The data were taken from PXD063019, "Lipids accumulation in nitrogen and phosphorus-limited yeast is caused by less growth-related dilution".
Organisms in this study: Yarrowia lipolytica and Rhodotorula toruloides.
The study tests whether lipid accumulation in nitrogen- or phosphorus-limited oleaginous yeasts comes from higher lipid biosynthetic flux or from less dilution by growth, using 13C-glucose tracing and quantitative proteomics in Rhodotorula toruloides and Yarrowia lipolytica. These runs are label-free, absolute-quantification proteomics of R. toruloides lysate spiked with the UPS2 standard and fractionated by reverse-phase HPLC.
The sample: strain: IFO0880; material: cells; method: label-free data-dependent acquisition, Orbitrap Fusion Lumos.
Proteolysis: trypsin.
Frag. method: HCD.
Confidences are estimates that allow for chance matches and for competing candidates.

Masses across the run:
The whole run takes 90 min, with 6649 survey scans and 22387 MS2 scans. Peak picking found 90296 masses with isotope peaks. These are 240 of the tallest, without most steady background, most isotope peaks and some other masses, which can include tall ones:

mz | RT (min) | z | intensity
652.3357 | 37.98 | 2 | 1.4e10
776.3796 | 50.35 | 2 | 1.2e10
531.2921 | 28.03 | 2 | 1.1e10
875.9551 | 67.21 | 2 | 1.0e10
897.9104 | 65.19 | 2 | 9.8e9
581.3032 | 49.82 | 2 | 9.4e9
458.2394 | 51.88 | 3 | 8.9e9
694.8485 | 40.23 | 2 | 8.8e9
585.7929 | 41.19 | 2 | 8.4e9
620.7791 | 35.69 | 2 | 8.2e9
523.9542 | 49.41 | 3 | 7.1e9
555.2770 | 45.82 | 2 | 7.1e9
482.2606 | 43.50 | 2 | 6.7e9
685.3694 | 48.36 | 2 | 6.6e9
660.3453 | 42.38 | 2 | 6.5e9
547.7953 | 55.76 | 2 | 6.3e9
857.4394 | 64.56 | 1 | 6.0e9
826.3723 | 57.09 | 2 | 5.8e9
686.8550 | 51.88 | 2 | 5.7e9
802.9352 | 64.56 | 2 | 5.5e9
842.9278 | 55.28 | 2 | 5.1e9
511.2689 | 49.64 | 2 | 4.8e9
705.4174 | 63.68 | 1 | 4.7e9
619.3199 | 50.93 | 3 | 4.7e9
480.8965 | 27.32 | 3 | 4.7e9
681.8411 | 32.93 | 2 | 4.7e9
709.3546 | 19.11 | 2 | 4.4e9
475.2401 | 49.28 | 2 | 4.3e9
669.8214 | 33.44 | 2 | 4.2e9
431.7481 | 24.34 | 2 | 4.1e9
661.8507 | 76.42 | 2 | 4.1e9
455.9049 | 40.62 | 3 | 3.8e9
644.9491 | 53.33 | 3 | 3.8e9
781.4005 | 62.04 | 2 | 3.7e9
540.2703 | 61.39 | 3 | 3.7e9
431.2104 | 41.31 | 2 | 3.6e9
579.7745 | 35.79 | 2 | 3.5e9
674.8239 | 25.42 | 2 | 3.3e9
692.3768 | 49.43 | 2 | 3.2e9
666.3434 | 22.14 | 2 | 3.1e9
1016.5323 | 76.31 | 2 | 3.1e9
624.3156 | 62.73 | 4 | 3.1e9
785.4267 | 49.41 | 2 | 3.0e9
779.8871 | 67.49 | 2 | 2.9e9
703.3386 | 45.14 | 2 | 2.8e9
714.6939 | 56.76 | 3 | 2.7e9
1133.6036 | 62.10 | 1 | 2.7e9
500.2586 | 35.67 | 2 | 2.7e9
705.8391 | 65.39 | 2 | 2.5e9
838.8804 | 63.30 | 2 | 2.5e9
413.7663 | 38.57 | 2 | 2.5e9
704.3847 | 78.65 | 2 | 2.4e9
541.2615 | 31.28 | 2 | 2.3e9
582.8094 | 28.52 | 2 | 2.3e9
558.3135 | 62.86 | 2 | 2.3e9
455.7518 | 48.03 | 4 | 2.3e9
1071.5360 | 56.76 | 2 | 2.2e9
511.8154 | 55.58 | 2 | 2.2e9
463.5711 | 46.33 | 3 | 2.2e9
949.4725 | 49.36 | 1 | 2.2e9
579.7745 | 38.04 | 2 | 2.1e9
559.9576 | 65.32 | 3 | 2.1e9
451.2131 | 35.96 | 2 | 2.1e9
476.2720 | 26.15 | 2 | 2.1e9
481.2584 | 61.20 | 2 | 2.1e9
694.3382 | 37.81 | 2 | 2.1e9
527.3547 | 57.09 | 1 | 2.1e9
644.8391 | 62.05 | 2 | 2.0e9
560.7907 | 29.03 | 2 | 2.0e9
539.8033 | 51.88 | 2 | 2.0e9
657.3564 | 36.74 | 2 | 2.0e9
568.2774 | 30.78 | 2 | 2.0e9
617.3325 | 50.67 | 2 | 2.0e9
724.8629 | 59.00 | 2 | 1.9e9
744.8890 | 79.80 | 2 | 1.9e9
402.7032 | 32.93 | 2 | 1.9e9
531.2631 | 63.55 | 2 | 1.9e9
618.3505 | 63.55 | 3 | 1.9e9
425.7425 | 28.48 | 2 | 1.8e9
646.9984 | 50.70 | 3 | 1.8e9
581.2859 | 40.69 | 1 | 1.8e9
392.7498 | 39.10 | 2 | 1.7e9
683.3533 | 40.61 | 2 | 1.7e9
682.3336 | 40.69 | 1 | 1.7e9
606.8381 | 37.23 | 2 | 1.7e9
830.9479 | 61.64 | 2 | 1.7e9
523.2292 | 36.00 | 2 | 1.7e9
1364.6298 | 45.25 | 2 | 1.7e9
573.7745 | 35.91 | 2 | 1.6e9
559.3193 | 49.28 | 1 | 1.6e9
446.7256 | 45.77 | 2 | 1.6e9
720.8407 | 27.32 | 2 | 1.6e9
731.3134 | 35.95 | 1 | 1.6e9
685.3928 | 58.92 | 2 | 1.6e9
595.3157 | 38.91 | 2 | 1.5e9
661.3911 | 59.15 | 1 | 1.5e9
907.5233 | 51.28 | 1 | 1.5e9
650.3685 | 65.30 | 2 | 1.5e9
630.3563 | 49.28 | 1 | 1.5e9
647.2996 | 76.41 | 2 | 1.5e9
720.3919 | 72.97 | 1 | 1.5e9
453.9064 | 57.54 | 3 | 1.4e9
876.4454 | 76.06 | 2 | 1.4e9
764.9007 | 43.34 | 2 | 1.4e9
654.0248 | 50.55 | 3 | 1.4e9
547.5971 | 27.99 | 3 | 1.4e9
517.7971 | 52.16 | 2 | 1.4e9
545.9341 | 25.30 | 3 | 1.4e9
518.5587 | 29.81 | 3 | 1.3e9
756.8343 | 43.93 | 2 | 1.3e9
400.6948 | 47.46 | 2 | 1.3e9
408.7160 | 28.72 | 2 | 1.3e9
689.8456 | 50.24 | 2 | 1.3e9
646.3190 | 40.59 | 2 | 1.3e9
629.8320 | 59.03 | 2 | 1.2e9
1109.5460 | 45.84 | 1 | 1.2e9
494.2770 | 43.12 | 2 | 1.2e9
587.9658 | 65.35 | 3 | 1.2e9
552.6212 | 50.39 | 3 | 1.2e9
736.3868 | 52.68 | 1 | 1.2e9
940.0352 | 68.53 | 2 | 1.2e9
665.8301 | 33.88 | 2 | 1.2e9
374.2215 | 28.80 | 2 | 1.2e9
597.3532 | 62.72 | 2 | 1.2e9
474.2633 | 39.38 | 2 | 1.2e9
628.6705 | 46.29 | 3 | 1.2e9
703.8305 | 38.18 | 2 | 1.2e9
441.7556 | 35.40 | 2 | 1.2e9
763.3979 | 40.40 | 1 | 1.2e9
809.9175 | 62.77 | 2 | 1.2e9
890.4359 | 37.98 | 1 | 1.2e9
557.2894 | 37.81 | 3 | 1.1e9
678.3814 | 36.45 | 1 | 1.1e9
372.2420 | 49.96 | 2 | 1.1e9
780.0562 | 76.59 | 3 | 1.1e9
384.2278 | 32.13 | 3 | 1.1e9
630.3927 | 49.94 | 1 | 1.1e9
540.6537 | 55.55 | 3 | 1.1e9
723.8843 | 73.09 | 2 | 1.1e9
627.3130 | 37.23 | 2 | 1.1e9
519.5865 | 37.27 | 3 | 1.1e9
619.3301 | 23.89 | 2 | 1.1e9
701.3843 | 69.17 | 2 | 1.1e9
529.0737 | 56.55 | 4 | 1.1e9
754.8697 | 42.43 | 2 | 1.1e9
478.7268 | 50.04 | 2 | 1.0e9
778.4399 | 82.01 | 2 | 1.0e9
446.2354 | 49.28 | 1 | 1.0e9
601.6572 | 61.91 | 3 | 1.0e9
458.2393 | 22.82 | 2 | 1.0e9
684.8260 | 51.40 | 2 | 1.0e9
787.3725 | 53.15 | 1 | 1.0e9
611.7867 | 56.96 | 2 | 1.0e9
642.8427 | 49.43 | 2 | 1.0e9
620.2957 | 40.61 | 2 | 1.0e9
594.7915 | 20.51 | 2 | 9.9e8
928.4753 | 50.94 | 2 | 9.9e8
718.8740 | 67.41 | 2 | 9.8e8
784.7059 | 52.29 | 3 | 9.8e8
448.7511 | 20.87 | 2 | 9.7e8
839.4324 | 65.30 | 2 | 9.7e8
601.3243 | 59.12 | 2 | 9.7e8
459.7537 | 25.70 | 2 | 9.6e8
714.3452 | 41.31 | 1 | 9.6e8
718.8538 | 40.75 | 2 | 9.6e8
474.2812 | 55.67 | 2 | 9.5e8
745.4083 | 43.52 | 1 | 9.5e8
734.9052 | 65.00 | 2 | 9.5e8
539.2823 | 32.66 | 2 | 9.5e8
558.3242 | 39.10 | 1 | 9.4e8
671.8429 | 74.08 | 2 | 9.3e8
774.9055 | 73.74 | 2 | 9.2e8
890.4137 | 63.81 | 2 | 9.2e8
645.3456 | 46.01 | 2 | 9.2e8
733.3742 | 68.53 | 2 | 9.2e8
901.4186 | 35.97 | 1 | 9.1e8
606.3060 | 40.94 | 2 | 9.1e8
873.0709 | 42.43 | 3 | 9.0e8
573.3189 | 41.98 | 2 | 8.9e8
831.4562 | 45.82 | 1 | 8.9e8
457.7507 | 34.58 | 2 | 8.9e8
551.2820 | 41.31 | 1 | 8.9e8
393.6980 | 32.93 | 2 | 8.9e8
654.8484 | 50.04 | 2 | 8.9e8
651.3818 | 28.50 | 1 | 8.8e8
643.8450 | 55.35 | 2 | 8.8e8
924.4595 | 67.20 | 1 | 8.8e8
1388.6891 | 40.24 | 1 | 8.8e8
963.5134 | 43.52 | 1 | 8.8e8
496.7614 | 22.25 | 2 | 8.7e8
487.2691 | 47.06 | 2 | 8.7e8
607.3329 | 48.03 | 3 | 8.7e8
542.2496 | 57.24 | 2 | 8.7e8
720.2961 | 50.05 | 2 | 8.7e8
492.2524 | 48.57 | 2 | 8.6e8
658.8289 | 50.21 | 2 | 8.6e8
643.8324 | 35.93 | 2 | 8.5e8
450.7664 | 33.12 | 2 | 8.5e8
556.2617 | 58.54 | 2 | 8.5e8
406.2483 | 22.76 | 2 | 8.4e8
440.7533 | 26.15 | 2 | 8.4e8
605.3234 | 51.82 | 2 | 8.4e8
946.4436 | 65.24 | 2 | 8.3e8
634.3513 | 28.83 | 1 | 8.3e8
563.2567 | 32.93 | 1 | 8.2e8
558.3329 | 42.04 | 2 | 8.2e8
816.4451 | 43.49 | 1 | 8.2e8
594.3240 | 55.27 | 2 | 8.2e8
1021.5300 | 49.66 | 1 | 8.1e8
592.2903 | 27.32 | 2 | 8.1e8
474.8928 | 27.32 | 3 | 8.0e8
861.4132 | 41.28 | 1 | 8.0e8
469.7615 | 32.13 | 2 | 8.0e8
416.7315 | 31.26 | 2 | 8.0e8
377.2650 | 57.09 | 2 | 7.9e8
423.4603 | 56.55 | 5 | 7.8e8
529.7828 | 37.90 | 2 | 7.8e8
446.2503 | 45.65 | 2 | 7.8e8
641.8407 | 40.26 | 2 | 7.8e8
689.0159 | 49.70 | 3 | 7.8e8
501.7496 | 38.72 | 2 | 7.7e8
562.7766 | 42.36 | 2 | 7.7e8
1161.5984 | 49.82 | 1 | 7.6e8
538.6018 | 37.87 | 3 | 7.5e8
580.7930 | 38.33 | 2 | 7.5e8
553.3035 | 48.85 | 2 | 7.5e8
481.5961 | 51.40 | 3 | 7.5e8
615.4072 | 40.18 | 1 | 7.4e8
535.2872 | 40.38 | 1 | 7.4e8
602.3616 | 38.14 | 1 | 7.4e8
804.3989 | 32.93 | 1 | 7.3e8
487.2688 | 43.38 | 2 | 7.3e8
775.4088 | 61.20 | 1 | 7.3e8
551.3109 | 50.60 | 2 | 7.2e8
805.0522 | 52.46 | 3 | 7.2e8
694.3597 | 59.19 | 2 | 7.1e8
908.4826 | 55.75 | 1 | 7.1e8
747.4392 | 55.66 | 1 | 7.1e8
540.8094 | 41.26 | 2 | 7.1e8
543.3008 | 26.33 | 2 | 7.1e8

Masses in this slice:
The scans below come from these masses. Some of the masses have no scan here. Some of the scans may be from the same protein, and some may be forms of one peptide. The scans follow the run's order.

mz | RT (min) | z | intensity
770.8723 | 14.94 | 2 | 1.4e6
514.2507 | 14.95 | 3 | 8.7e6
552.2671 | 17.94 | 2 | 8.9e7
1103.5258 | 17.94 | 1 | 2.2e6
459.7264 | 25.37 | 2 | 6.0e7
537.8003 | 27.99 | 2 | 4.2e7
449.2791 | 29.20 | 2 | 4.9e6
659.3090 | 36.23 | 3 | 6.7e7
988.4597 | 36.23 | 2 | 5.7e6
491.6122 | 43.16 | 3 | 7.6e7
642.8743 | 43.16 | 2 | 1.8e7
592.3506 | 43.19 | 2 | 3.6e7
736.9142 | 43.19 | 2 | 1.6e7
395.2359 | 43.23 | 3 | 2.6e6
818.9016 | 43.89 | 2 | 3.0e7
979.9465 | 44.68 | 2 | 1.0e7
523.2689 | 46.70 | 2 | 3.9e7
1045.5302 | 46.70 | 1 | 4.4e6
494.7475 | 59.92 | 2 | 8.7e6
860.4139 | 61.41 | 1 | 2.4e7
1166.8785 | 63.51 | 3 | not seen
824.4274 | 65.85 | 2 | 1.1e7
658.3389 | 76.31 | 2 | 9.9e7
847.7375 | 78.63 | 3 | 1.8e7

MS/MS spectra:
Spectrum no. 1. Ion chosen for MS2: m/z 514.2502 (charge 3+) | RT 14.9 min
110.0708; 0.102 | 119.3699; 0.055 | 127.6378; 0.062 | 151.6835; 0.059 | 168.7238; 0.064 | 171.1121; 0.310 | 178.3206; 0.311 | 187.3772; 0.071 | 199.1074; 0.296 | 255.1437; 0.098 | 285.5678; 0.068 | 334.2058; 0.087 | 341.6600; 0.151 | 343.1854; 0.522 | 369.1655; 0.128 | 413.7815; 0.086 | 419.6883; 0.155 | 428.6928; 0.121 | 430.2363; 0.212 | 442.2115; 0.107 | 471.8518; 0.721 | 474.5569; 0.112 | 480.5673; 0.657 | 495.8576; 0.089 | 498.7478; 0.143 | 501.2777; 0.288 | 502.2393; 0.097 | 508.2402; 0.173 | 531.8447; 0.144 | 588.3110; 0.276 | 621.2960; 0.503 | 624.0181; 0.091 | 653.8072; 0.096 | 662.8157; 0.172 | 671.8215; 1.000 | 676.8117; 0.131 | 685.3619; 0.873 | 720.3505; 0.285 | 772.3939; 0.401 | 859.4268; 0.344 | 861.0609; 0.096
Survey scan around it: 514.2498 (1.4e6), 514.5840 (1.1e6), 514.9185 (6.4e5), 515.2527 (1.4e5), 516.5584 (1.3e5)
Sequences that fit:
#1 TPTSASHSSPSASAPR, almost certain
Source protein: Uncharacterized protein (AAT19DRAFT_14568, A0A2T0A877)
Assigned peaks: 110.0708: Imm-H, 171.1121: a2, 199.1074: b2, 255.1437: y2-NH3, 341.6600: b7++, 343.1854: y7++, 419.6883: b9-H2O++, 428.6928: b9++, 430.2363: y4, 480.5673: y15+++, 498.7478: y10++, 501.2777: y5, 588.3110: y6, 621.2960: y13++, 662.8157: y14-H2O++, 671.8215: y14++, 685.3619: y7, 720.3505: y15++, 772.3939: y8, 859.4268: y9

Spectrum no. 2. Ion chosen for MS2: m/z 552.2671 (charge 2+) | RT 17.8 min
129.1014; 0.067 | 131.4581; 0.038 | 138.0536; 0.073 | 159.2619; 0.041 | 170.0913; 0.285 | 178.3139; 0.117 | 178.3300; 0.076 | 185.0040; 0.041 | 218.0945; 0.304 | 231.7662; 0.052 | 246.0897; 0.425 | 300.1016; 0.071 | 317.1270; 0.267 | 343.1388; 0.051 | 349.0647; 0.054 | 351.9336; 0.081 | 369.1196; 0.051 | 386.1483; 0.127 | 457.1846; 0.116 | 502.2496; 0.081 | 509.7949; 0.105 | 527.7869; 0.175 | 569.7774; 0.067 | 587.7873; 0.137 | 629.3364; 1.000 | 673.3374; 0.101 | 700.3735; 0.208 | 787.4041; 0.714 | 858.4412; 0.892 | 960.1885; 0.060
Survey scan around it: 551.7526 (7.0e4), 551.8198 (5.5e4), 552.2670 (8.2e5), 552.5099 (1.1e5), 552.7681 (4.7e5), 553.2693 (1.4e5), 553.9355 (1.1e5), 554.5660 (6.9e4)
Sequences that fit:
#1 NMASAPAASQR, highly likely
Source protein: RHTO0S04e09758g1_1 (RHTO0S_04e09758g, A0A061AQ89)
Assigned peaks: 218.0945: a2, 246.0897: b2, 300.1016: b3-NH3, 317.1270: b3, 386.1483: b4-H2O, 457.1846: b5-H2O, 629.3364: y6, 700.3735: y7, 787.4041: y8, 858.4412: y9

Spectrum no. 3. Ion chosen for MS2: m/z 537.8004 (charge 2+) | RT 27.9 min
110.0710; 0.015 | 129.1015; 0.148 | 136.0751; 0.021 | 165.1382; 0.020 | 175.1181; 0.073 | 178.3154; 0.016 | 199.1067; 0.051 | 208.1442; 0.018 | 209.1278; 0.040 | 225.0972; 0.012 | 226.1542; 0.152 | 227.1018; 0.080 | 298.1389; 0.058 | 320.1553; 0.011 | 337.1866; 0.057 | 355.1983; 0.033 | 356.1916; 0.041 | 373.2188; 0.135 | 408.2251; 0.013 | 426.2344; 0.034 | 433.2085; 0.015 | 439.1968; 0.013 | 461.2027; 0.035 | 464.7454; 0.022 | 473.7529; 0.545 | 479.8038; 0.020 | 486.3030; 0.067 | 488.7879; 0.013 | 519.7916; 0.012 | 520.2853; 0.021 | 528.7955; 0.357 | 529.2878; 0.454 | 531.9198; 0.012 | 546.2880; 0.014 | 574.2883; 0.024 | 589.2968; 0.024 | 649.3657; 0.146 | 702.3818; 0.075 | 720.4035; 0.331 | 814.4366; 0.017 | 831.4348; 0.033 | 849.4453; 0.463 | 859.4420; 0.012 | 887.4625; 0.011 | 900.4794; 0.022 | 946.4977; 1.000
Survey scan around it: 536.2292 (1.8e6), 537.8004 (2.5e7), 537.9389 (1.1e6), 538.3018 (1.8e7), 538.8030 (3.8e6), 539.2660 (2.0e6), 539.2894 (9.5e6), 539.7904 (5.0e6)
Sequences that fit:
#1 KPEAYIPTR, almost certain
Source protein: Enhancer of polycomb-like protein (FGENESH: predicted gene_8.411, A0A0K3CJJ0)
Assigned peaks: 136.0751: Imm-Y, 175.1181: y1, 199.1067: internal PT, 208.1442: b2-H2O, 209.1278: b2-NH3, 226.1542: b2, 227.1018: internal PE, 298.1389: internal PEA, 337.1866: b3-H2O, 355.1983: b3, 356.1916: y3-NH3, 373.2188: y3, 408.2251: b4-H2O, 426.2344: b4, 461.2027: internal PEAY, 464.7454: y8-H2O++, 473.7529: y8++, 486.3030: y4, 528.7955: prec-H2O++, 529.2878: prec-NH3++, 574.2883: internal PEAYI, 589.2968: b5, 649.3657: y5, 702.3818: b6, 720.4035: y6, 831.4348: y7-H2O, 849.4453: y7, 900.4794: b8, 946.4977: y8

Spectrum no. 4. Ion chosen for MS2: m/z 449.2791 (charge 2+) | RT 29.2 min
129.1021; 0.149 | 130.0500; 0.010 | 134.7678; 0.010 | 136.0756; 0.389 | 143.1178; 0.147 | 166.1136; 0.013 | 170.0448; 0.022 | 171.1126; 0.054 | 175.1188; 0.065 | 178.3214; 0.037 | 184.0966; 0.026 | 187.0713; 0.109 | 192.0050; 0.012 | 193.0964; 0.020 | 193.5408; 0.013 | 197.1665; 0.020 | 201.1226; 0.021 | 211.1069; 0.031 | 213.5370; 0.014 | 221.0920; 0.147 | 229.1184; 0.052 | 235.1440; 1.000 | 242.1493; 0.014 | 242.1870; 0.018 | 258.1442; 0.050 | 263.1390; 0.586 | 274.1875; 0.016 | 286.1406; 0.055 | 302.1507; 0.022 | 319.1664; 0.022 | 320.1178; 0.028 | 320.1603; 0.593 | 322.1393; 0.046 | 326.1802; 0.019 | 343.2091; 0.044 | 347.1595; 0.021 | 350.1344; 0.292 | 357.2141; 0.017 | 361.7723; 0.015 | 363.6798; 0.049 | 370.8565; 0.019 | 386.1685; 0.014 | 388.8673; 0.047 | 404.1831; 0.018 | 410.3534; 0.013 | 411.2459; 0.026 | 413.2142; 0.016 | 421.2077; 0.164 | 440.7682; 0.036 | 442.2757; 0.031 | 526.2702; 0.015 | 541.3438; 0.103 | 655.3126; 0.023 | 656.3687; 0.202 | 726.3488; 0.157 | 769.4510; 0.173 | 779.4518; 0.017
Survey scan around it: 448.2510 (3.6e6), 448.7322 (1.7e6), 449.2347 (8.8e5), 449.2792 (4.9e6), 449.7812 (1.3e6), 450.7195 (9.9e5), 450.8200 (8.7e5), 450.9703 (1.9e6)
Sequences that fit:
#1 KLDVVPAR, highly likely
Source protein: Uncharacterized protein (AAT19DRAFT_14568, A0A2T0A877)
Assigned peaks: 175.1188: y1, 242.1870: b2, 326.1802: y3-NH3, 343.2091: y3, 357.2141: b3, 440.7682: prec-NH3++, 442.2757: y4, 541.3438: y5, 656.3687: y6, 769.4510: y7

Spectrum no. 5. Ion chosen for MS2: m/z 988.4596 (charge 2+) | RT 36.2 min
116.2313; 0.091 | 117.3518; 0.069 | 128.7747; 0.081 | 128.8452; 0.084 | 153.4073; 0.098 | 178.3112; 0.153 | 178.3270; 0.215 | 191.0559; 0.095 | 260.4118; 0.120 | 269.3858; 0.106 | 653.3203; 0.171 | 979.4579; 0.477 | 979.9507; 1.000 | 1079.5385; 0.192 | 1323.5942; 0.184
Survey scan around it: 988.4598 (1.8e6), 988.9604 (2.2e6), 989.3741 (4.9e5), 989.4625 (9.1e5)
Sequences that fit:
#1 QNYGDRYPLTDQQSYK, about even
Source protein: BY PROTMAP: gi|472584053|gb|EMS21669.1| histidine acid phosphatase [Rhodosporidium toruloides NP11] gi|647400304|emb|CDR45659.1| RHTO0S11e03070g1_1 [Rhodosporidium toruloides] (FGENESH: predicted gene_3.111, A0A0K3C7X7), if the peptide is right
Assigned peaks: 653.3203: y5, 979.4579: prec-H2O++, 979.9507: prec-NH3++, 1079.5385: y9, 1323.5942: b11

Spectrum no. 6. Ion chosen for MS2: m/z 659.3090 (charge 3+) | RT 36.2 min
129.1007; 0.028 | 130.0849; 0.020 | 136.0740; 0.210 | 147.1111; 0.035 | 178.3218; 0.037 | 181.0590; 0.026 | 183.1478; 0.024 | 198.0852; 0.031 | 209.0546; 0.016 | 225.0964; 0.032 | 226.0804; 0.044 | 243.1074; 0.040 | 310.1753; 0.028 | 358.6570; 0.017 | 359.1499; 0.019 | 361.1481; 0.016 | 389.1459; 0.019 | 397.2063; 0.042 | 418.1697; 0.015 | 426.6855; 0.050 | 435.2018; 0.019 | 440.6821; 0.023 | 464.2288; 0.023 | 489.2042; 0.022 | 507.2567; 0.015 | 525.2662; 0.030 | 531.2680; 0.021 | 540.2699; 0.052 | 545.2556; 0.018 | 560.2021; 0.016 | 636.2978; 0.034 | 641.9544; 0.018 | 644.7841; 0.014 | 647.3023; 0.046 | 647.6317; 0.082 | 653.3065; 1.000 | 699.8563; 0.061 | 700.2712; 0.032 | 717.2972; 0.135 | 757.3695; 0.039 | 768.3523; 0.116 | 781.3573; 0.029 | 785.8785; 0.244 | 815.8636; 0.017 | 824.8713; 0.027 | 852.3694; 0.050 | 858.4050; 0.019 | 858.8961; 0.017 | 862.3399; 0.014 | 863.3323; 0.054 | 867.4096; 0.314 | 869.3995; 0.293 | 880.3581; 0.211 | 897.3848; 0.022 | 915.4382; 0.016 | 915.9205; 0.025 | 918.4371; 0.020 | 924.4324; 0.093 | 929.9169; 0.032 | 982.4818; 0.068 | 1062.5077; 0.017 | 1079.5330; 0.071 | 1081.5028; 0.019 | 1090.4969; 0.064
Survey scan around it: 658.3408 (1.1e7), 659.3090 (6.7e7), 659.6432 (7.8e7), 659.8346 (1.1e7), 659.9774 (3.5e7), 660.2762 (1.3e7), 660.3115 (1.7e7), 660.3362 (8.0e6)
Sequences that fit:
#1 QNYGDRYPLTDQQSYK, almost certain
Source protein: BY PROTMAP: gi|472584053|gb|EMS21669.1| histidine acid phosphatase [Rhodosporidium toruloides NP11] gi|647400304|emb|CDR45659.1| RHTO0S11e03070g1_1 [Rhodosporidium toruloides] (FGENESH: predicted gene_3.111, A0A0K3C7X7)
Assigned peaks: 129.1007: y1-H2O, 130.0849: y1-NH3, 136.0740: Imm-Y, 147.1111: y1, 225.0964: b2-H2O, 226.0804: b2-NH3, 243.1074: b2, 310.1753: y2, 358.6570: b6-H2O++, 359.1499: b6-NH3++, 389.1459: b3-NH3, 397.2063: y3, 426.6855: y7-NH3++, 435.2018: y7++, 440.6821: b7-NH3++, 489.2042: b8-NH3++, 507.2567: y4-H2O, 525.2662: y4, 531.2680: y9-H2O++, 540.2699: y9++, 545.2556: b9-H2O++, 560.2021: b5-H2O, 636.2978: y5-NH3, 653.3065: prec-H2O+++, 699.8563: y11++, 717.2972: b6-NH3, 757.3695: y12++, 768.3523: y6, 781.3573: b13-H2O++, 785.8785: y13++, 824.8713: b14-H2O++, 852.3694: y7-NH3, 858.4050: y14-H2O++, 858.8961: y14-NH3++, 867.4096: y14++, 869.3995: y7, 880.3581: b7-NH3, 897.3848: b7, 915.9205: y15-NH3++, 924.4324: y15++, 982.4818: y8, 1062.5077: y9-NH3, 1079.5330: y9, 1090.4969: b9-NH3

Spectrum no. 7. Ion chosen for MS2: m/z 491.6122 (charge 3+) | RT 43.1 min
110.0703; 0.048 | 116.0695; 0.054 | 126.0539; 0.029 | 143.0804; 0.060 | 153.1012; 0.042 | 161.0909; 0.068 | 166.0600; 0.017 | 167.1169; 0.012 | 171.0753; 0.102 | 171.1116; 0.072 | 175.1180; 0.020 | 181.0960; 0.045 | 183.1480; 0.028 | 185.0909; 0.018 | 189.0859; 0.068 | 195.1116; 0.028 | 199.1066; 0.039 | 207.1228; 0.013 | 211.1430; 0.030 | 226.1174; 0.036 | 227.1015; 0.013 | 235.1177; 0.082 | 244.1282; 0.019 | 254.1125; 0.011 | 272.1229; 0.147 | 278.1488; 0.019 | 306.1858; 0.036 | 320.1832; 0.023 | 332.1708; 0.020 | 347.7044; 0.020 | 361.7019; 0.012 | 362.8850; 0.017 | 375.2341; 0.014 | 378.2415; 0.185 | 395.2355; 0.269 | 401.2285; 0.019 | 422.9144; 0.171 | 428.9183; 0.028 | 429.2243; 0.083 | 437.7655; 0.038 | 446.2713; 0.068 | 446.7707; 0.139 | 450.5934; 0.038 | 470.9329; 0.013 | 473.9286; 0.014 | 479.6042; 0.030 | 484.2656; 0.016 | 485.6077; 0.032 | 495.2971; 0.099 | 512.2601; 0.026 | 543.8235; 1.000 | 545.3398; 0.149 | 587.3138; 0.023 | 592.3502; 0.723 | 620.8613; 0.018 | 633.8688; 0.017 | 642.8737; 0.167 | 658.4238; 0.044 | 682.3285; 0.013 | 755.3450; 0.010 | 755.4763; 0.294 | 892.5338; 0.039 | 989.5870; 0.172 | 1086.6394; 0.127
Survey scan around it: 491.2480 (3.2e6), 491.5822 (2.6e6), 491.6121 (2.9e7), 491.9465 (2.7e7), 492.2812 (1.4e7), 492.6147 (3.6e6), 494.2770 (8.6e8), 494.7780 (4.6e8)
Sequences that fit:
#1 STTPPPHPLVASLR, almost certain
Source protein: Altered inheritance of mitochondria protein 41 (FGENESH: predicted gene_6.434, A0A0K3CK96)
Assigned peaks: 110.0703: Imm-H, 161.0909: a2, 167.1169: internal PP-CO, 171.0753: b2-H2O, 171.1116: internal VA, 175.1180: y1, 181.0960: internal TP-H2O, 183.1480: internal PL-CO, 189.0859: b2, 195.1116: internal PP, 199.1066: internal TP, 207.1228: internal PH-CO, 211.1430: internal PL, 235.1177: internal PH, 272.1229: b3-H2O, 332.1708: internal PPH, 375.2341: y3, 378.2415: y7++, 395.2355: y11+++, 428.9183: y12+++, 429.2243: internal PPPH, 437.7655: y8-H2O++, 446.2713: y4, 446.7707: y8++, 485.6077: prec-H2O+++, 495.2971: y9++, 543.8235: y10++, 545.3398: y5, 592.3502: y11++, 633.8688: y12-H2O++, 642.8737: y12++, 658.4238: y6, 755.4763: y7, 892.5338: y8, 989.5870: y9, 1086.6394: y10

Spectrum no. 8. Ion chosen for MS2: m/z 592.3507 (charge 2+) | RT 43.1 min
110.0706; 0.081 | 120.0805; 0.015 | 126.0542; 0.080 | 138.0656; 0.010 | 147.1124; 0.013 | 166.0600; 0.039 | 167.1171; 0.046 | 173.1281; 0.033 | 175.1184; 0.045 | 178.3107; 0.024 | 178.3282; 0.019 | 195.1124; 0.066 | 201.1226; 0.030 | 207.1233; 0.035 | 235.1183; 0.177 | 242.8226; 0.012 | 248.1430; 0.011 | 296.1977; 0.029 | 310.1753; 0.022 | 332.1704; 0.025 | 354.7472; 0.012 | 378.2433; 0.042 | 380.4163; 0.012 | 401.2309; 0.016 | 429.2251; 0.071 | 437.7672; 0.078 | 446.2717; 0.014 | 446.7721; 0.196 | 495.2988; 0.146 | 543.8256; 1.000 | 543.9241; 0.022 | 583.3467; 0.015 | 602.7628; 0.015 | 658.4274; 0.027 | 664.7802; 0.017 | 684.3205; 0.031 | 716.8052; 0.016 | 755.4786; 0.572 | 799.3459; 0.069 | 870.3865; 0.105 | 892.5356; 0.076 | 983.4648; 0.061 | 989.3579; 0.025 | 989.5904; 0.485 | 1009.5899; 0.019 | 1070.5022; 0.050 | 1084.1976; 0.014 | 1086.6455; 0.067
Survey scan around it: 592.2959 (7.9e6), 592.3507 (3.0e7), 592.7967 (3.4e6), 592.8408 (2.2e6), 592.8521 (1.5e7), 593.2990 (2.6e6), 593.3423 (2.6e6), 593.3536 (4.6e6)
Relative to scan 7, the neutral mass is about 289.13 Da lighter. The peaks in common include scan 7's y7, y7++, y8, y8++, y9, y9++, y10 and y10++.
Sequences that fit:
#1 PPPHPLVASLR, almost certain
Source protein: Altered inheritance of mitochondria protein 41 (FGENESH: predicted gene_6.434, A0A0K3CK96)
Assigned peaks: 110.0706: Imm-H, 167.1171: a2, 173.1281: internal SL-CO, 175.1184: y1, 195.1124: b2, 201.1226: internal SL, 207.1233: internal PH-CO, 235.1183: internal PH, 332.1704: internal PPH, 378.2433: y7++, 401.2309: a4, 429.2251: b4, 437.7672: y8-H2O++, 446.2717: y4, 446.7721: y8++, 495.2988: y9++, 543.8256: y10++, 583.3467: prec-H2O++, 658.4274: y6, 755.4786: y7, 892.5356: y8, 989.5904: y9, 1009.5899: b10, 1086.6455: y10

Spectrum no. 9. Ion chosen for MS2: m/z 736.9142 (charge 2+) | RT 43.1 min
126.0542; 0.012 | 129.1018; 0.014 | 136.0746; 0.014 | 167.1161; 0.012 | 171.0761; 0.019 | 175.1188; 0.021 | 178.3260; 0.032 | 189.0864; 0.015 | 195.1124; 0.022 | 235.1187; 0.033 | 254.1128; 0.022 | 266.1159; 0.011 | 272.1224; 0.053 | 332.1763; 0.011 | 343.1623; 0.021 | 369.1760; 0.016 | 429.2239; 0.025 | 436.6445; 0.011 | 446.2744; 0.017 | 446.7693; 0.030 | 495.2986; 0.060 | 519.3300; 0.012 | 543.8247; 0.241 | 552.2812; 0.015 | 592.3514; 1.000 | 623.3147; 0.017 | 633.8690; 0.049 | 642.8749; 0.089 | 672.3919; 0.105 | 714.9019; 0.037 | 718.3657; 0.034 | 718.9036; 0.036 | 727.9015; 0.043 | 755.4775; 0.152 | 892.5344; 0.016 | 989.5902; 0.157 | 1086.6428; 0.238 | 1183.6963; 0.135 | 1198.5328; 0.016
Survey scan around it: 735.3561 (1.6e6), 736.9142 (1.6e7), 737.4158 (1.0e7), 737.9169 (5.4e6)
The same neutral mass as scan 7, at another charge and at about the same time. Recurring here: scan 7's y8, y8++, y9, y9++, y10, y10++, y11++ and y12++.
Sequences that fit:
#1 STTPPPHPLVASLR, almost certain
Source protein: Altered inheritance of mitochondria protein 41 (FGENESH: predicted gene_6.434, A0A0K3CK96)
Assigned peaks: 167.1161: internal PP-CO, 171.0761: b2-H2O, 175.1188: y1, 189.0864: b2, 195.1124: internal PP, 235.1187: internal PH, 272.1224: b3-H2O, 369.1760: b4-H2O, 429.2239: internal PPPH, 446.2744: y4, 446.7693: y8++, 495.2986: y9++, 543.8247: y10++, 592.3514: y11++, 633.8690: y12-H2O++, 642.8749: y12++, 755.4775: y7, 892.5344: y8, 989.5902: y9, 1086.6428: y10, 1183.6963: y11

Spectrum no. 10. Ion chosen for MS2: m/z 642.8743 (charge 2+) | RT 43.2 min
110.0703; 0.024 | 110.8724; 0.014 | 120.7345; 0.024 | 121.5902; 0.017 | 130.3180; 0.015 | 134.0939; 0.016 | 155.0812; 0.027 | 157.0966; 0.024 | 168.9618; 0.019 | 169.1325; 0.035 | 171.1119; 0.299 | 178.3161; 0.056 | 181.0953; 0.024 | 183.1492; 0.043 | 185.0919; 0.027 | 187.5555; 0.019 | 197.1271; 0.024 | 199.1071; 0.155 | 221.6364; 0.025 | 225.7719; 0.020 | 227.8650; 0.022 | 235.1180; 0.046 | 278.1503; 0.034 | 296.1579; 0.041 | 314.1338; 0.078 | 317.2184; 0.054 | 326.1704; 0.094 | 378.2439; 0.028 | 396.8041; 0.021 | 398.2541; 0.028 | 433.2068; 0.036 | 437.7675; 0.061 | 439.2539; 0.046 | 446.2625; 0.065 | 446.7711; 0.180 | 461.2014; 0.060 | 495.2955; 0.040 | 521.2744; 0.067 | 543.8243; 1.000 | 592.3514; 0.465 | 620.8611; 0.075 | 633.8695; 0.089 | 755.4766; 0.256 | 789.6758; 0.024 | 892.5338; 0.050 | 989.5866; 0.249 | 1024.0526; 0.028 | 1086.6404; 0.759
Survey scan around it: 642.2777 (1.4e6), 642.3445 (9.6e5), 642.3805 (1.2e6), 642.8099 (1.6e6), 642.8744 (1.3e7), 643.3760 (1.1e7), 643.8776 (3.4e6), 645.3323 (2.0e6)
Against scan 8, this peptide measures about 101.05 Da heavier. Recurring here: scan 8's y7, y7++, y8, y8++, y9, y9++, y10 and y10++. Shifted by that mass: scan 8's b2 to 296.1579 (b3 here).
Sequences that fit:
#1 TPPPHPLVASLR, highly likely
Source protein: Altered inheritance of mitochondria protein 41 (FGENESH: predicted gene_6.434, A0A0K3CK96)
Assigned peaks: 110.0703: Imm-H, 171.1119: a2, 181.0953: b2-H2O, 199.1071: b2, 235.1180: internal PH, 278.1503: b3-H2O, 296.1579: b3, 378.2439: y7++, 437.7675: y8-H2O++, 446.7711: y8++, 495.2955: y9++, 543.8243: y10++, 592.3514: y11++, 633.8695: prec-H2O++, 755.4766: y7, 892.5338: y8, 989.5866: y9, 1086.6404: y10

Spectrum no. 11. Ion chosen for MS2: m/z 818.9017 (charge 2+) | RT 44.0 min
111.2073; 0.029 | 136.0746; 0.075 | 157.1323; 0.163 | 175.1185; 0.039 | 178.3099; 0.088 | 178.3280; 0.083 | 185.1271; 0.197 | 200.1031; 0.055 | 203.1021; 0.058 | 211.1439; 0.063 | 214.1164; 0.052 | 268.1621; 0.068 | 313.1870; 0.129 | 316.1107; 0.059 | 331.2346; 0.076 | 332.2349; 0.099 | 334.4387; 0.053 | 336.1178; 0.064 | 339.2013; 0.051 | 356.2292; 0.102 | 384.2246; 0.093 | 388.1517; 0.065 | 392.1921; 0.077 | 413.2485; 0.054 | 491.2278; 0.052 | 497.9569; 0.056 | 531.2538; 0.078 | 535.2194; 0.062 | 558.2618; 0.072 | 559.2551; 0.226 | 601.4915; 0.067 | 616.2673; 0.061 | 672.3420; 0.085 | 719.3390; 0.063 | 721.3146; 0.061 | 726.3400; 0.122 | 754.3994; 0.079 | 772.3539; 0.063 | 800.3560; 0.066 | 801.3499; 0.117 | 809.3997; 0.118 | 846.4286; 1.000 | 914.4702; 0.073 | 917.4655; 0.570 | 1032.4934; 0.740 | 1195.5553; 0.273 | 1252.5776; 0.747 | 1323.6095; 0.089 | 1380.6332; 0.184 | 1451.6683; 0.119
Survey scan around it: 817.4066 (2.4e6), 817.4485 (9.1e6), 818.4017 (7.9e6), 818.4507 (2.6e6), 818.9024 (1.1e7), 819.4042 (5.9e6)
Sequences that fit:
#1 ALAGAGYDAPSSSELAR selected as M+1, almost certain
Source protein: Uncharacterized protein (AAT19DRAFT_11304, A0A2S9ZXR5)
Assigned peaks: 136.0746: Imm-Y, 157.1323: a2, 175.1185: y1, 185.1271: b2, 200.1031: internal AGA, 313.1870: b4, 336.1178: internal GYD, 356.2292: a5, 384.2246: b5, 719.3390: b8, 726.3400: y15++, 772.3539: b9-H2O, 809.3997: prec-H2O++, 846.4286: y8, 917.4655: y9, 1032.4934: y10, 1195.5553: y11, 1252.5776: y12, 1323.6095: y13, 1380.6332: y14, 1451.6683: y15

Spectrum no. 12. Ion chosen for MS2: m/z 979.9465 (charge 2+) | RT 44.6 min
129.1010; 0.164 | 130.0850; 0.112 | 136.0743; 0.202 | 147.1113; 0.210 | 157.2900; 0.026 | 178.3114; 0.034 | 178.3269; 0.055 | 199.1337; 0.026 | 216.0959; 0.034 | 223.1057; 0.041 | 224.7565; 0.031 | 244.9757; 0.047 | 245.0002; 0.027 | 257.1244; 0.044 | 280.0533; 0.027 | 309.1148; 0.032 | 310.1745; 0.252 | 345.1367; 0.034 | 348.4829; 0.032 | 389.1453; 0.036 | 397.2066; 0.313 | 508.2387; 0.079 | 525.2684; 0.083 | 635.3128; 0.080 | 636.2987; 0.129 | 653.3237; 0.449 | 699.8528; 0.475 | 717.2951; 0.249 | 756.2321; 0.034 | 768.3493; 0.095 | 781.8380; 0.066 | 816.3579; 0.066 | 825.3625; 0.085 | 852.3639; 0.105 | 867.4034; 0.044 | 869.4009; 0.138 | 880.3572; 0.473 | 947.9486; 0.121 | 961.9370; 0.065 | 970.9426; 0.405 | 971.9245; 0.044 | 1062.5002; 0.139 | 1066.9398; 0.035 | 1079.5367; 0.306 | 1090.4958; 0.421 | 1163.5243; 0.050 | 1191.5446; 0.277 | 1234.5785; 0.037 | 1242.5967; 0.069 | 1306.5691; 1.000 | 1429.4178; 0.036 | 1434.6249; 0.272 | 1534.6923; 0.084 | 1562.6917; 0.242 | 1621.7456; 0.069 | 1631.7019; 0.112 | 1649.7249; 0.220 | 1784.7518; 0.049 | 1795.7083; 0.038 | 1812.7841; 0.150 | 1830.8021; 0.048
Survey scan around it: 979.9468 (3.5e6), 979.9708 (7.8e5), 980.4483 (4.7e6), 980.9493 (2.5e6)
Against scan 6, the neutral mass is about 17.03 Da lighter. Recurring here: that scan's y2, y3, y4, y6, y7, y9, y11++ and y14++. Moved by the same mass: that scan's b7 to 880.3572.
Sequences that fit:
#1 (pyro)-QNYGDRYPLTDQQSYK, almost certain
Source protein: BY PROTMAP: gi|472584053|gb|EMS21669.1| histidine acid phosphatase [Rhodosporidium toruloides NP11] gi|647400304|emb|CDR45659.1| RHTO0S11e03070g1_1 [Rhodosporidium toruloides] (FGENESH: predicted gene_3.111, A0A0K3C7X7)
Assigned peaks: 129.1010: y1-H2O, 130.0850: y1-NH3, 136.0743: Imm-Y, 147.1113: y1, 216.0959: internal QS, 257.1244: internal QQ, 310.1745: y2, 389.1453: b3, 397.2066: y3, 508.2387: y4-NH3, 525.2684: y4, 635.3128: y5-H2O, 636.2987: y5-NH3, 653.3237: y5, 699.8528: y11++, 717.2951: b6, 768.3493: y6, 781.8380: b13++, 816.3579: b14-H2O++, 825.3625: b14++, 852.3639: y7-NH3, 867.4034: y14++, 869.4009: y7, 880.3572: b7, 970.9426: prec-H2O++, 1062.5002: y9-NH3, 1079.5367: y9, 1090.4958: b9, 1191.5446: b10, 1242.5967: y10, 1306.5691: b11, 1434.6249: b12, 1534.6923: a13, 1562.6917: b13, 1631.7019: b14-H2O, 1649.7249: b14, 1812.7841: b15

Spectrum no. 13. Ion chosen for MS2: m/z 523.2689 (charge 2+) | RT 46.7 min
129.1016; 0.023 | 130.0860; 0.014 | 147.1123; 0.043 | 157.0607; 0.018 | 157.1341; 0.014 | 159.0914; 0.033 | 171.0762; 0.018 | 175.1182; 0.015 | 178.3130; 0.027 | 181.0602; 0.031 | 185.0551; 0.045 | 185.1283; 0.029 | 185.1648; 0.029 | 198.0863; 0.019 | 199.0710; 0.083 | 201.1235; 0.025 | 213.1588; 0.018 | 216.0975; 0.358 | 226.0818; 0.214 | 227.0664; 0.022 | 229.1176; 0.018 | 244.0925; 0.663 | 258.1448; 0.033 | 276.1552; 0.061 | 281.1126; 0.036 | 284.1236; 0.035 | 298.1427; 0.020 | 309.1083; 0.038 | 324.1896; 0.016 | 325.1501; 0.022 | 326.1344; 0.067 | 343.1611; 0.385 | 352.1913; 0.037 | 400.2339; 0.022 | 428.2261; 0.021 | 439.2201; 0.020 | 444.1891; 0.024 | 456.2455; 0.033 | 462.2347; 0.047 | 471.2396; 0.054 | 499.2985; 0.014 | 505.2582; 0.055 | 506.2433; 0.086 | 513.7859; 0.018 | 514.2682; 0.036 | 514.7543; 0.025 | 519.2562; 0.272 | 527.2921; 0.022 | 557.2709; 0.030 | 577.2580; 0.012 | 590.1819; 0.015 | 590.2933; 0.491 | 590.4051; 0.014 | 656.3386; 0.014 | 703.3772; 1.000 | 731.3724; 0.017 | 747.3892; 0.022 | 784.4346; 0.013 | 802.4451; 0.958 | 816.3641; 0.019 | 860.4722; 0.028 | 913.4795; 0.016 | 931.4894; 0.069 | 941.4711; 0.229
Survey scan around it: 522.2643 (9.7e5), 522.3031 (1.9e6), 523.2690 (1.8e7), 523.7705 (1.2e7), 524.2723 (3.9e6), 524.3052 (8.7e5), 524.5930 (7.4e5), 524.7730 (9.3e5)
Sequences that fit:
#1 NEVLAGWEK, almost certain
Source protein: precorrin-2 dehydrogenase (RHTO0S_18e01948g, A0A061BGL0)
Assigned peaks: 129.1016: y1-H2O, 130.0860: y1-NH3, 147.1123: y1, 157.1341: internal LA-CO, 159.0914: Imm-W, 185.1283: internal LA, 185.1648: internal VL-CO, 201.1235: internal EV-CO, 213.1588: internal VL, 216.0975: a2, 226.0818: b2-H2O, 227.0664: b2-NH3, 229.1176: internal EV, 244.0925: b2, 258.1448: y2-H2O, 276.1552: y2, 325.1501: b3-H2O, 326.1344: b3-NH3, 343.1611: b3, 352.1913: y6++, 428.2261: internal LAGW, 439.2201: b4-NH3, 444.1891: internal AGWE, 456.2455: b4, 462.2347: y3, 514.2682: prec-H2O++, 514.7543: prec-NH3++, 519.2562: y4, 590.2933: y5, 703.3772: y6, 784.4346: y7-H2O, 802.4451: y7, 913.4795: y8-H2O, 931.4894: y8

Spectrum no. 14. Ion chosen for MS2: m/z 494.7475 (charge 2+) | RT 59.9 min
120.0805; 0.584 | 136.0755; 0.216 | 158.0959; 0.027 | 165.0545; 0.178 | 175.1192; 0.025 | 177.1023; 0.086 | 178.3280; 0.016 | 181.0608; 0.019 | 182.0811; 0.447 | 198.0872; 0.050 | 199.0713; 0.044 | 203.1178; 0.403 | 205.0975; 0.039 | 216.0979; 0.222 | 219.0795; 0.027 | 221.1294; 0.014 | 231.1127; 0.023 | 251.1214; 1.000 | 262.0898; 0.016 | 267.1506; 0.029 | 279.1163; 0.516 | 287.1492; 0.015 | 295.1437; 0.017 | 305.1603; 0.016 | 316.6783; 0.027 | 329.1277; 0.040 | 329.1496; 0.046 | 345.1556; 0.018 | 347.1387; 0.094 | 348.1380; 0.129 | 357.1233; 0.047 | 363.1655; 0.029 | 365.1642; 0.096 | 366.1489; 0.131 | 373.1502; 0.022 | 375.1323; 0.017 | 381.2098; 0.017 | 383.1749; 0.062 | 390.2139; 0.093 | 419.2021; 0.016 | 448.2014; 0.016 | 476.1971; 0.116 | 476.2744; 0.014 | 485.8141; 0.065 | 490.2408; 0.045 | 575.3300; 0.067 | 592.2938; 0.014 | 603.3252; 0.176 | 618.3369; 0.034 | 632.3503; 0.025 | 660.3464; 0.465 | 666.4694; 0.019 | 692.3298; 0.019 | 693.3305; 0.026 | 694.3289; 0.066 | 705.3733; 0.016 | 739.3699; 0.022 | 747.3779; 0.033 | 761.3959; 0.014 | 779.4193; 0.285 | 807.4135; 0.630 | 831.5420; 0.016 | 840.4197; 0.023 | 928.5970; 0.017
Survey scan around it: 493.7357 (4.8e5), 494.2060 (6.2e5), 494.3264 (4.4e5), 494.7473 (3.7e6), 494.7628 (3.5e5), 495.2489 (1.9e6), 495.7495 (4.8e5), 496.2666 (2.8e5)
Sequences that fit:
#1 FRDAIGFY, almost certain
Source protein: Cns1/TTC4 wheel domain-containing protein (AAT19DRAFT_10357, A0A2T0A0H6)
Assigned peaks: 120.0805: Imm-F, 136.0755: Imm-Y, 182.0811: y1, 287.1492: b2-NH3, 329.1496: y2, 419.2021: b3, 490.2408: b4, 575.3300: a5, 603.3252: b5, 632.3503: a6, 660.3464: b6, 779.4193: a7, 807.4135: b7

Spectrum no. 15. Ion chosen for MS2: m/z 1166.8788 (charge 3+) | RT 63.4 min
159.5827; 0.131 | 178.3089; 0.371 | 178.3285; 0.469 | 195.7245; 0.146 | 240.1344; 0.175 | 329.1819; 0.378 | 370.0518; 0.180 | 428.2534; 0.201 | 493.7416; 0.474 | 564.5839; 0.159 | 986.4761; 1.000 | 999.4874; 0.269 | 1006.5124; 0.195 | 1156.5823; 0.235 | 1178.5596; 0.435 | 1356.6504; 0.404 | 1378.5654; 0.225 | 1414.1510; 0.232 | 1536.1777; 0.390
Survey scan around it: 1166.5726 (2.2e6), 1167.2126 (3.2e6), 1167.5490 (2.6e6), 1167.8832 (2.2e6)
Sequences that fit:
#1 GSIAVDEDGAEVDQTPVTDTGDVAGIPSAGHFSQR, about even
Source protein: Glycosyl transferase family 64 domain-domain containing protein (FGENESH: predicted gene_2.127, A0A0K3C8W7), if the peptide is right
Assigned peaks: 240.1344: b3-H2O, 329.1819: b4, 428.2534: b5, 493.7416: y9++, 986.4761: y9, 1006.5124: y20++, 1156.5823: y11, 1178.5596: y23++, 1356.6504: y27++, 1414.1510: y28++, 1536.1777: y30++

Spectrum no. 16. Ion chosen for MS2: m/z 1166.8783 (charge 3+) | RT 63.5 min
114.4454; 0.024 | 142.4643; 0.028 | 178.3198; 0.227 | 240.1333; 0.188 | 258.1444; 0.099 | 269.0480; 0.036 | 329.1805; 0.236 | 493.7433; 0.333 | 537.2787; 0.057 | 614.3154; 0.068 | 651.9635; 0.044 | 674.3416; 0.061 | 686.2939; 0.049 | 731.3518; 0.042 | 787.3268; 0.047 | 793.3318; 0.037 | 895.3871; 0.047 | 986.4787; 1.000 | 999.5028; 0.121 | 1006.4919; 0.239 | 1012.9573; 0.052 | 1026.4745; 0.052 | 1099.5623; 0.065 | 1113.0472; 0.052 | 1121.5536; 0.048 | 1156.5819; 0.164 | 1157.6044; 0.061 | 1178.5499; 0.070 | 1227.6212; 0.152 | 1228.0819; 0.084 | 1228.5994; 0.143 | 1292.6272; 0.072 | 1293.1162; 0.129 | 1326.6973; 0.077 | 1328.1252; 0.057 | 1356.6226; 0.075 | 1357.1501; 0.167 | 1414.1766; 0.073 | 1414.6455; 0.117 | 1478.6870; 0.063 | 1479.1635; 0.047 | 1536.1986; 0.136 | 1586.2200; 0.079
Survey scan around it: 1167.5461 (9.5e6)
Sequences that fit:
#1 GSIAVDEDGAEVDQTPVTDTGDVAGIPSAGHFSQR, almost certain
Source protein: Glycosyl transferase family 64 domain-domain containing protein (FGENESH: predicted gene_2.127, A0A0K3C8W7)
Assigned peaks: 240.1333: b3-H2O, 258.1444: b3, 329.1805: b4, 493.7433: y9++, 537.2787: y4, 614.3154: y12++, 674.3416: y5, 731.3518: y6, 986.4787: y9, 1006.4919: y20++, 1099.5623: y10, 1156.5819: y11, 1178.5499: y23++, 1227.6212: y12, 1228.0819: y24++, 1292.6272: y25++, 1326.6973: y13, 1328.1252: y26++, 1356.6226: y27++, 1414.1766: y28++, 1478.6870: y29++, 1536.1986: y30++

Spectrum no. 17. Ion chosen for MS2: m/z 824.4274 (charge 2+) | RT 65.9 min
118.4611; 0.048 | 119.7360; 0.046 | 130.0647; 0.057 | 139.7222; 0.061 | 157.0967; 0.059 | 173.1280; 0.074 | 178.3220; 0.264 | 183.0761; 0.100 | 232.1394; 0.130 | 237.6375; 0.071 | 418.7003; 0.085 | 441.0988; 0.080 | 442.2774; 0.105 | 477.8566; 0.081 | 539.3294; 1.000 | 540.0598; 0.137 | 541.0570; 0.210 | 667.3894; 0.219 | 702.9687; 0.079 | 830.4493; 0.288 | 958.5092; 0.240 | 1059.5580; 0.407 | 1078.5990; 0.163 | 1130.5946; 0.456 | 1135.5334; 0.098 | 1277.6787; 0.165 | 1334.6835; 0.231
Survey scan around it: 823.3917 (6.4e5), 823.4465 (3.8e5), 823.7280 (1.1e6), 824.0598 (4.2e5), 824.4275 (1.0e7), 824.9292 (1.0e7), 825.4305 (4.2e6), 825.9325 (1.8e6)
Sequences that fit:
#1 EALGFATQYQPPLGR, almost certain
Source protein: Enhancer of polycomb-like protein (FGENESH: predicted gene_8.411, A0A0K3CJJ0)
Assigned peaks: 183.0761: b2-H2O, 232.1394: y2, 442.2774: y4, 539.3294: y5, 667.3894: y6, 830.4493: y7, 958.5092: y8, 1059.5580: y9, 1130.5946: y10, 1334.6835: y12

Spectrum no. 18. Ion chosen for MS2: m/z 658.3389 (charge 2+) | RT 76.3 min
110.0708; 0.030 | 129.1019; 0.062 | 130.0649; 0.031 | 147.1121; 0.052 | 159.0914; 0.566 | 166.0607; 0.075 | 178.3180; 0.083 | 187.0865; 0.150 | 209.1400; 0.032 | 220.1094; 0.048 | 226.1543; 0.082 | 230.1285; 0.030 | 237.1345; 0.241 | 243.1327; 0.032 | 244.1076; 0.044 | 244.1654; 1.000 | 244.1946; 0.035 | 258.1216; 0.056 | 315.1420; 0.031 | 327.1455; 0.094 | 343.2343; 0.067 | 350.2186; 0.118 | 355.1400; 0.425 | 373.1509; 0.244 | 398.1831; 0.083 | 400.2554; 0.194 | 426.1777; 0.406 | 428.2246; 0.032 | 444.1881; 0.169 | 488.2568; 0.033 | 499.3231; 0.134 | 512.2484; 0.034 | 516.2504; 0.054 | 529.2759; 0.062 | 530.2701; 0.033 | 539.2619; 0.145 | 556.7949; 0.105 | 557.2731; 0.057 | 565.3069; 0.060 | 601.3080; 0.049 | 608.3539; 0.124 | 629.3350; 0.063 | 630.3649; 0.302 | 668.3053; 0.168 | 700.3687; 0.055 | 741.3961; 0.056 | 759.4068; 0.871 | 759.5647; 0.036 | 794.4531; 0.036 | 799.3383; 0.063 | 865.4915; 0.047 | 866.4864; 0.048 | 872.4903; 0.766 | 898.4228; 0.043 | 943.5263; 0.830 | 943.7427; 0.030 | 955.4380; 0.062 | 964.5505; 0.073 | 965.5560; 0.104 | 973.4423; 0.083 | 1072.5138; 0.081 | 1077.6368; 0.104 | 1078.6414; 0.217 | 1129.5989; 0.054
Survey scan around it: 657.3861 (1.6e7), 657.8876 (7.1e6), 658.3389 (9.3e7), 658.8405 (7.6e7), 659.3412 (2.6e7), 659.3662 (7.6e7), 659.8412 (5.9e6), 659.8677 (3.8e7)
Sequences that fit:
#1 EGWALEMVGVPK, almost certain
Source protein: Cns1/TTC4 wheel domain-containing protein (AAT19DRAFT_10357, A0A2T0A0H6)
Assigned peaks: 129.1019: y1-H2O, 147.1121: y1, 159.0914: Imm-W, 226.1543: y2-H2O, 230.1285: internal WA-CO, 243.1327: internal LE, 244.1076: internal GW, 244.1654: y2, 258.1216: internal WA, 343.2343: y3, 355.1400: b3-H2O, 373.1509: b3, 400.2554: y4, 426.1777: b4-H2O, 444.1881: b4, 499.3231: y5, 529.2759: a5, 539.2619: b5-H2O, 556.7949: y10-NH3++, 557.2731: b5, 565.3069: y10++, 630.3649: y6, 668.3053: b6-H2O, 741.3961: y7-H2O, 759.4068: y7, 799.3383: b7-H2O, 872.4903: y8, 943.5263: y9, 955.4380: b9-H2O, 973.4423: b9, 1072.5138: b10, 1129.5989: y10

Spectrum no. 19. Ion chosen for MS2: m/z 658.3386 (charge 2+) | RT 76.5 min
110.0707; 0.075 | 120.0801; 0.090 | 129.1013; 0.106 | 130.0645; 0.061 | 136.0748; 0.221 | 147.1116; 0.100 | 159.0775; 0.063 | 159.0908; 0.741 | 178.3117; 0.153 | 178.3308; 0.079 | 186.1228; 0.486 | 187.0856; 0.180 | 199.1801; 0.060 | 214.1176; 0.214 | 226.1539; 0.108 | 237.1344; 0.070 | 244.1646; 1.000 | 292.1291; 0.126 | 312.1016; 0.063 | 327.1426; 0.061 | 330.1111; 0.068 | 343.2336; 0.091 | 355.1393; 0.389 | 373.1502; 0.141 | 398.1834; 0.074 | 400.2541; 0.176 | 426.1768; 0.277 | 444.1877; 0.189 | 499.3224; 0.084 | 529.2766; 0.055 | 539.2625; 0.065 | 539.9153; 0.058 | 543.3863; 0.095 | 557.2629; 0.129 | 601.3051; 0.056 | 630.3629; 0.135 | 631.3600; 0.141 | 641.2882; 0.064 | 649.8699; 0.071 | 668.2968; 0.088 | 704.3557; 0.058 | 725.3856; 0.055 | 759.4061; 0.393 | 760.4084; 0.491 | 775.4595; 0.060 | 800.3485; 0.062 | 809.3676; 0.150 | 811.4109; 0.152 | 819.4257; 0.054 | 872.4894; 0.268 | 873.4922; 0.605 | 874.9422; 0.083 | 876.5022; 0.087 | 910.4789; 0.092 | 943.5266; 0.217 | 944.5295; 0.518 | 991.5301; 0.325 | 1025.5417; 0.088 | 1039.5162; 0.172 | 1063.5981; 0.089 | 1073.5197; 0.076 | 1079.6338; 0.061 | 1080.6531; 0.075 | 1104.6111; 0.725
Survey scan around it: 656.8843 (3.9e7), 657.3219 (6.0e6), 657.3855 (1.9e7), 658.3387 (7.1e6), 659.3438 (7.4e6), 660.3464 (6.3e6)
Same precursor as scan 18 and at about the same time. Recurring here: that scan's y2, y3, y4, y5, y6, y7, y8 and y9.
Sequences that fit:
#1 EGWALEMVGVPK, almost certain
Source protein: Cns1/TTC4 wheel domain-containing protein (AAT19DRAFT_10357, A0A2T0A0H6)
Assigned peaks: 129.1013: y1-H2O, 147.1116: y1, 159.0775: a2, 159.0908: Imm-W, 226.1539: y2-H2O, 244.1646: y2, 343.2336: y3, 355.1393: b3-H2O, 373.1502: b3, 400.2541: y4, 426.1768: b4-H2O, 444.1877: b4, 499.3224: y5, 539.2625: b5-H2O, 630.3629: y6, 668.2968: b6-H2O, 759.4061: y7, 872.4894: y8, 943.5266: y9

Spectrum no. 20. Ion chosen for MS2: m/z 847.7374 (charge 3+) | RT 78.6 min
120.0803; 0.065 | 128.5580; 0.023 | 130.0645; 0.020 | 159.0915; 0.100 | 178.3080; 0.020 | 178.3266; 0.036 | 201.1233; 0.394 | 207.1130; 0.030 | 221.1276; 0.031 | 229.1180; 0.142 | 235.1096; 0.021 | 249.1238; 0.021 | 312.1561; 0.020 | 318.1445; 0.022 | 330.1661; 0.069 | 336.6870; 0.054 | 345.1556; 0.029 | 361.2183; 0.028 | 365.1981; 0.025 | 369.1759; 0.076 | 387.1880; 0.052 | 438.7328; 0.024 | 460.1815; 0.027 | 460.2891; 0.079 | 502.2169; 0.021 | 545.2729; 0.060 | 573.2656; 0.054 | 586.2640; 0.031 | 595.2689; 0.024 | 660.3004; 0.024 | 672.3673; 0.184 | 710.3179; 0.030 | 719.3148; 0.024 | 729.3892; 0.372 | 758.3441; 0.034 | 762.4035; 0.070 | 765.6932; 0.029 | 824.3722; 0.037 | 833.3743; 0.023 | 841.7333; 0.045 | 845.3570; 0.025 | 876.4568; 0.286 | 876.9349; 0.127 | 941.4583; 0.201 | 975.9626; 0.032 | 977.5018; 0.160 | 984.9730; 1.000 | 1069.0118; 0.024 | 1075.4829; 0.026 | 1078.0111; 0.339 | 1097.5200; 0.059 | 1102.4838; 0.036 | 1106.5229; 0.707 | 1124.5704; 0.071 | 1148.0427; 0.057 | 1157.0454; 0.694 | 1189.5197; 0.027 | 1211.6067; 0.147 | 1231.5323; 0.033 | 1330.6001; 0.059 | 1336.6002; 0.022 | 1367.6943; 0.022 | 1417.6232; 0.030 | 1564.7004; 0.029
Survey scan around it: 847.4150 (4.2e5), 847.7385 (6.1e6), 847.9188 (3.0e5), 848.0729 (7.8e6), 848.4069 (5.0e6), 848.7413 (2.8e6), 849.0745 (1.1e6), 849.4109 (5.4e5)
Sequences that fit:
#1 DITGWSENDRGVSFTFGPDVVSR, almost certain
Source protein: Serine/threonine-protein phosphatase (AAT19DRAFT_11453, A0A061BFT5)
Assigned peaks: 120.0803: Imm-F, 159.0915: Imm-W, 201.1233: a2, 207.1130: internal SF-CO, 221.1276: internal FT-CO, 229.1180: b2, 235.1096: internal SF, 249.1238: internal FT, 312.1561: b3-H2O, 330.1661: b3, 336.6870: y6++, 345.1556: internal TGW, 361.2183: y3, 365.1981: y7++, 369.1759: b4-H2O, 387.1880: b4, 438.7328: y8++, 460.1815: internal GWSE, 460.2891: y4, 545.2729: a5, 573.2656: b5, 660.3004: b6, 672.3673: y6, 729.3892: y7, 762.4035: y14++, 824.3722: b15-H2O++, 833.3743: b15++, 841.7333: prec-H2O+++, 876.4568: y8, 876.9349: y16++, 941.4583: y17++, 975.9626: y18-H2O++, 977.5018: y9, 984.9730: y18++, 1069.0118: y19-H2O++, 1078.0111: y19++, 1097.5200: y20-H2O++, 1106.5229: y20++, 1124.5704: y10, 1148.0427: y21-H2O++, 1157.0454: y21++, 1211.6067: y11, 1231.5323: b11, 1330.6001: b12, 1367.6943: y13, 1417.6232: b13, 1564.7004: b14

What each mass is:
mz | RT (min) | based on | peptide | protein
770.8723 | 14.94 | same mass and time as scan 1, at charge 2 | TPTSASHSSPSASAPR | Uncharacterized protein (A0A2T0A877)
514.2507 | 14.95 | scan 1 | TPTSASHSSPSASAPR | Uncharacterized protein (A0A2T0A877)
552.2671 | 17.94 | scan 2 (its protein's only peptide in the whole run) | NMASAPAASQR | RHTO0S04e09758g1_1 (A0A061AQ89) (rests on one peptide)
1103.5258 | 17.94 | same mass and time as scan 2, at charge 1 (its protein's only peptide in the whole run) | NMASAPAASQR | RHTO0S04e09758g1_1 (A0A061AQ89) (rests on one peptide)
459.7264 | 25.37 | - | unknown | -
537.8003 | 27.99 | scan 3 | KPEAYIPTR | Enhancer of polycomb-like protein (A0A0K3CJJ0)
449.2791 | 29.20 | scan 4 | KLDVVPAR | Uncharacterized protein (A0A2T0A877)
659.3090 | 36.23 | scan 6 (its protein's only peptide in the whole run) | QNYGDRYPLTDQQSYK | BY PROTMAP: gi|472584053|gb|EMS21669.1| histidine acid phosphatase [Rhodosporidium toruloides NP11] gi|647400304|emb|CDR45659.1| RHTO0S11e03070g1_1 [Rhodosporidium toruloides] (A0A0K3C7X7) (rests on one peptide)
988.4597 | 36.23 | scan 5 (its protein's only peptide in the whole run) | QNYGDRYPLTDQQSYK (uncertain) | BY PROTMAP: gi|472584053|gb|EMS21669.1| histidine acid phosphatase [Rhodosporidium toruloides NP11] gi|647400304|emb|CDR45659.1| RHTO0S11e03070g1_1 [Rhodosporidium toruloides] (A0A0K3C7X7), if the peptide is right (rests on one peptide)
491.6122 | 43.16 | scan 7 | STTPPPHPLVASLR | Altered inheritance of mitochondria protein 41 (A0A0K3CK96)
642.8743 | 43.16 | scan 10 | TPPPHPLVASLR | Altered inheritance of mitochondria protein 41 (A0A0K3CK96)
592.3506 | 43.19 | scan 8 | PPPHPLVASLR | Altered inheritance of mitochondria protein 41 (A0A0K3CK96)
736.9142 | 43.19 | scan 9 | STTPPPHPLVASLR | Altered inheritance of mitochondria protein 41 (A0A0K3CK96)
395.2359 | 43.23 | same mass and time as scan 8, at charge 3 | PPPHPLVASLR | Altered inheritance of mitochondria protein 41 (A0A0K3CK96)
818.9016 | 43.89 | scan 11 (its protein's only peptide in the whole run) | ALAGAGYDAPSSSELAR selected as M+1 | Uncharacterized protein (A0A2S9ZXR5) (rests on one peptide)
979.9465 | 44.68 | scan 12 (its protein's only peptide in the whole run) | (pyro)-QNYGDRYPLTDQQSYK | BY PROTMAP: gi|472584053|gb|EMS21669.1| histidine acid phosphatase [Rhodosporidium toruloides NP11] gi|647400304|emb|CDR45659.1| RHTO0S11e03070g1_1 [Rhodosporidium toruloides] (A0A0K3C7X7) (rests on one peptide)
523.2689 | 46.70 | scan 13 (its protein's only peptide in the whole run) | NEVLAGWEK | precorrin-2 dehydrogenase (A0A061BGL0) (rests on one peptide)
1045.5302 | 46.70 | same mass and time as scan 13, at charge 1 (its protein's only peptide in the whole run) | NEVLAGWEK | precorrin-2 dehydrogenase (A0A061BGL0) (rests on one peptide)
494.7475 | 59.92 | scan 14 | FRDAIGFY | Cns1/TTC4 wheel domain-containing protein (A0A2T0A0H6)
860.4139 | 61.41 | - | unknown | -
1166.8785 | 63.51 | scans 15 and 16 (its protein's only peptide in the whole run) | GSIAVDEDGAEVDQTPVTDTGDVAGIPSAGHFSQR | Glycosyl transferase family 64 domain-domain containing protein (A0A0K3C8W7) (rests on one peptide)
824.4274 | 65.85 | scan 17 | EALGFATQYQPPLGR | Enhancer of polycomb-like protein (A0A0K3CJJ0)
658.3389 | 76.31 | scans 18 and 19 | EGWALEMVGVPK | Cns1/TTC4 wheel domain-containing protein (A0A2T0A0H6)
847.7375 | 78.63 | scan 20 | DITGWSENDRGVSFTFGPDVVSR | Serine/threonine-protein phosphatase (A0A061BFT5)

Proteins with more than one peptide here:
- Scans 1 and 4: 2 peptides of Uncharacterized protein (AAT19DRAFT_14568, A0A2T0A877). These scans cover residues 429-436 and 550-565 of its 690 residues.
- Scans 3 and 17: 2 peptides of Enhancer of polycomb-like protein (FGENESH: predicted gene_8.411, A0A0K3CJJ0). These scans cover residues 87-95 and 490-504 of its 949 residues.
- Scans 7, 8, 9 and 10: 3 peptides of Altered inheritance of mitochondria protein 41 (FGENESH: predicted gene_6.434, A0A0K3CK96). These scans cover residues 19-32 of its 176 residues.
- Scans 14, 18 and 19: 2 peptides of Cns1/TTC4 wheel domain-containing protein (AAT19DRAFT_10357, A0A2T0A0H6). These scans cover residues 115-122 and 416-427 of its 450 residues.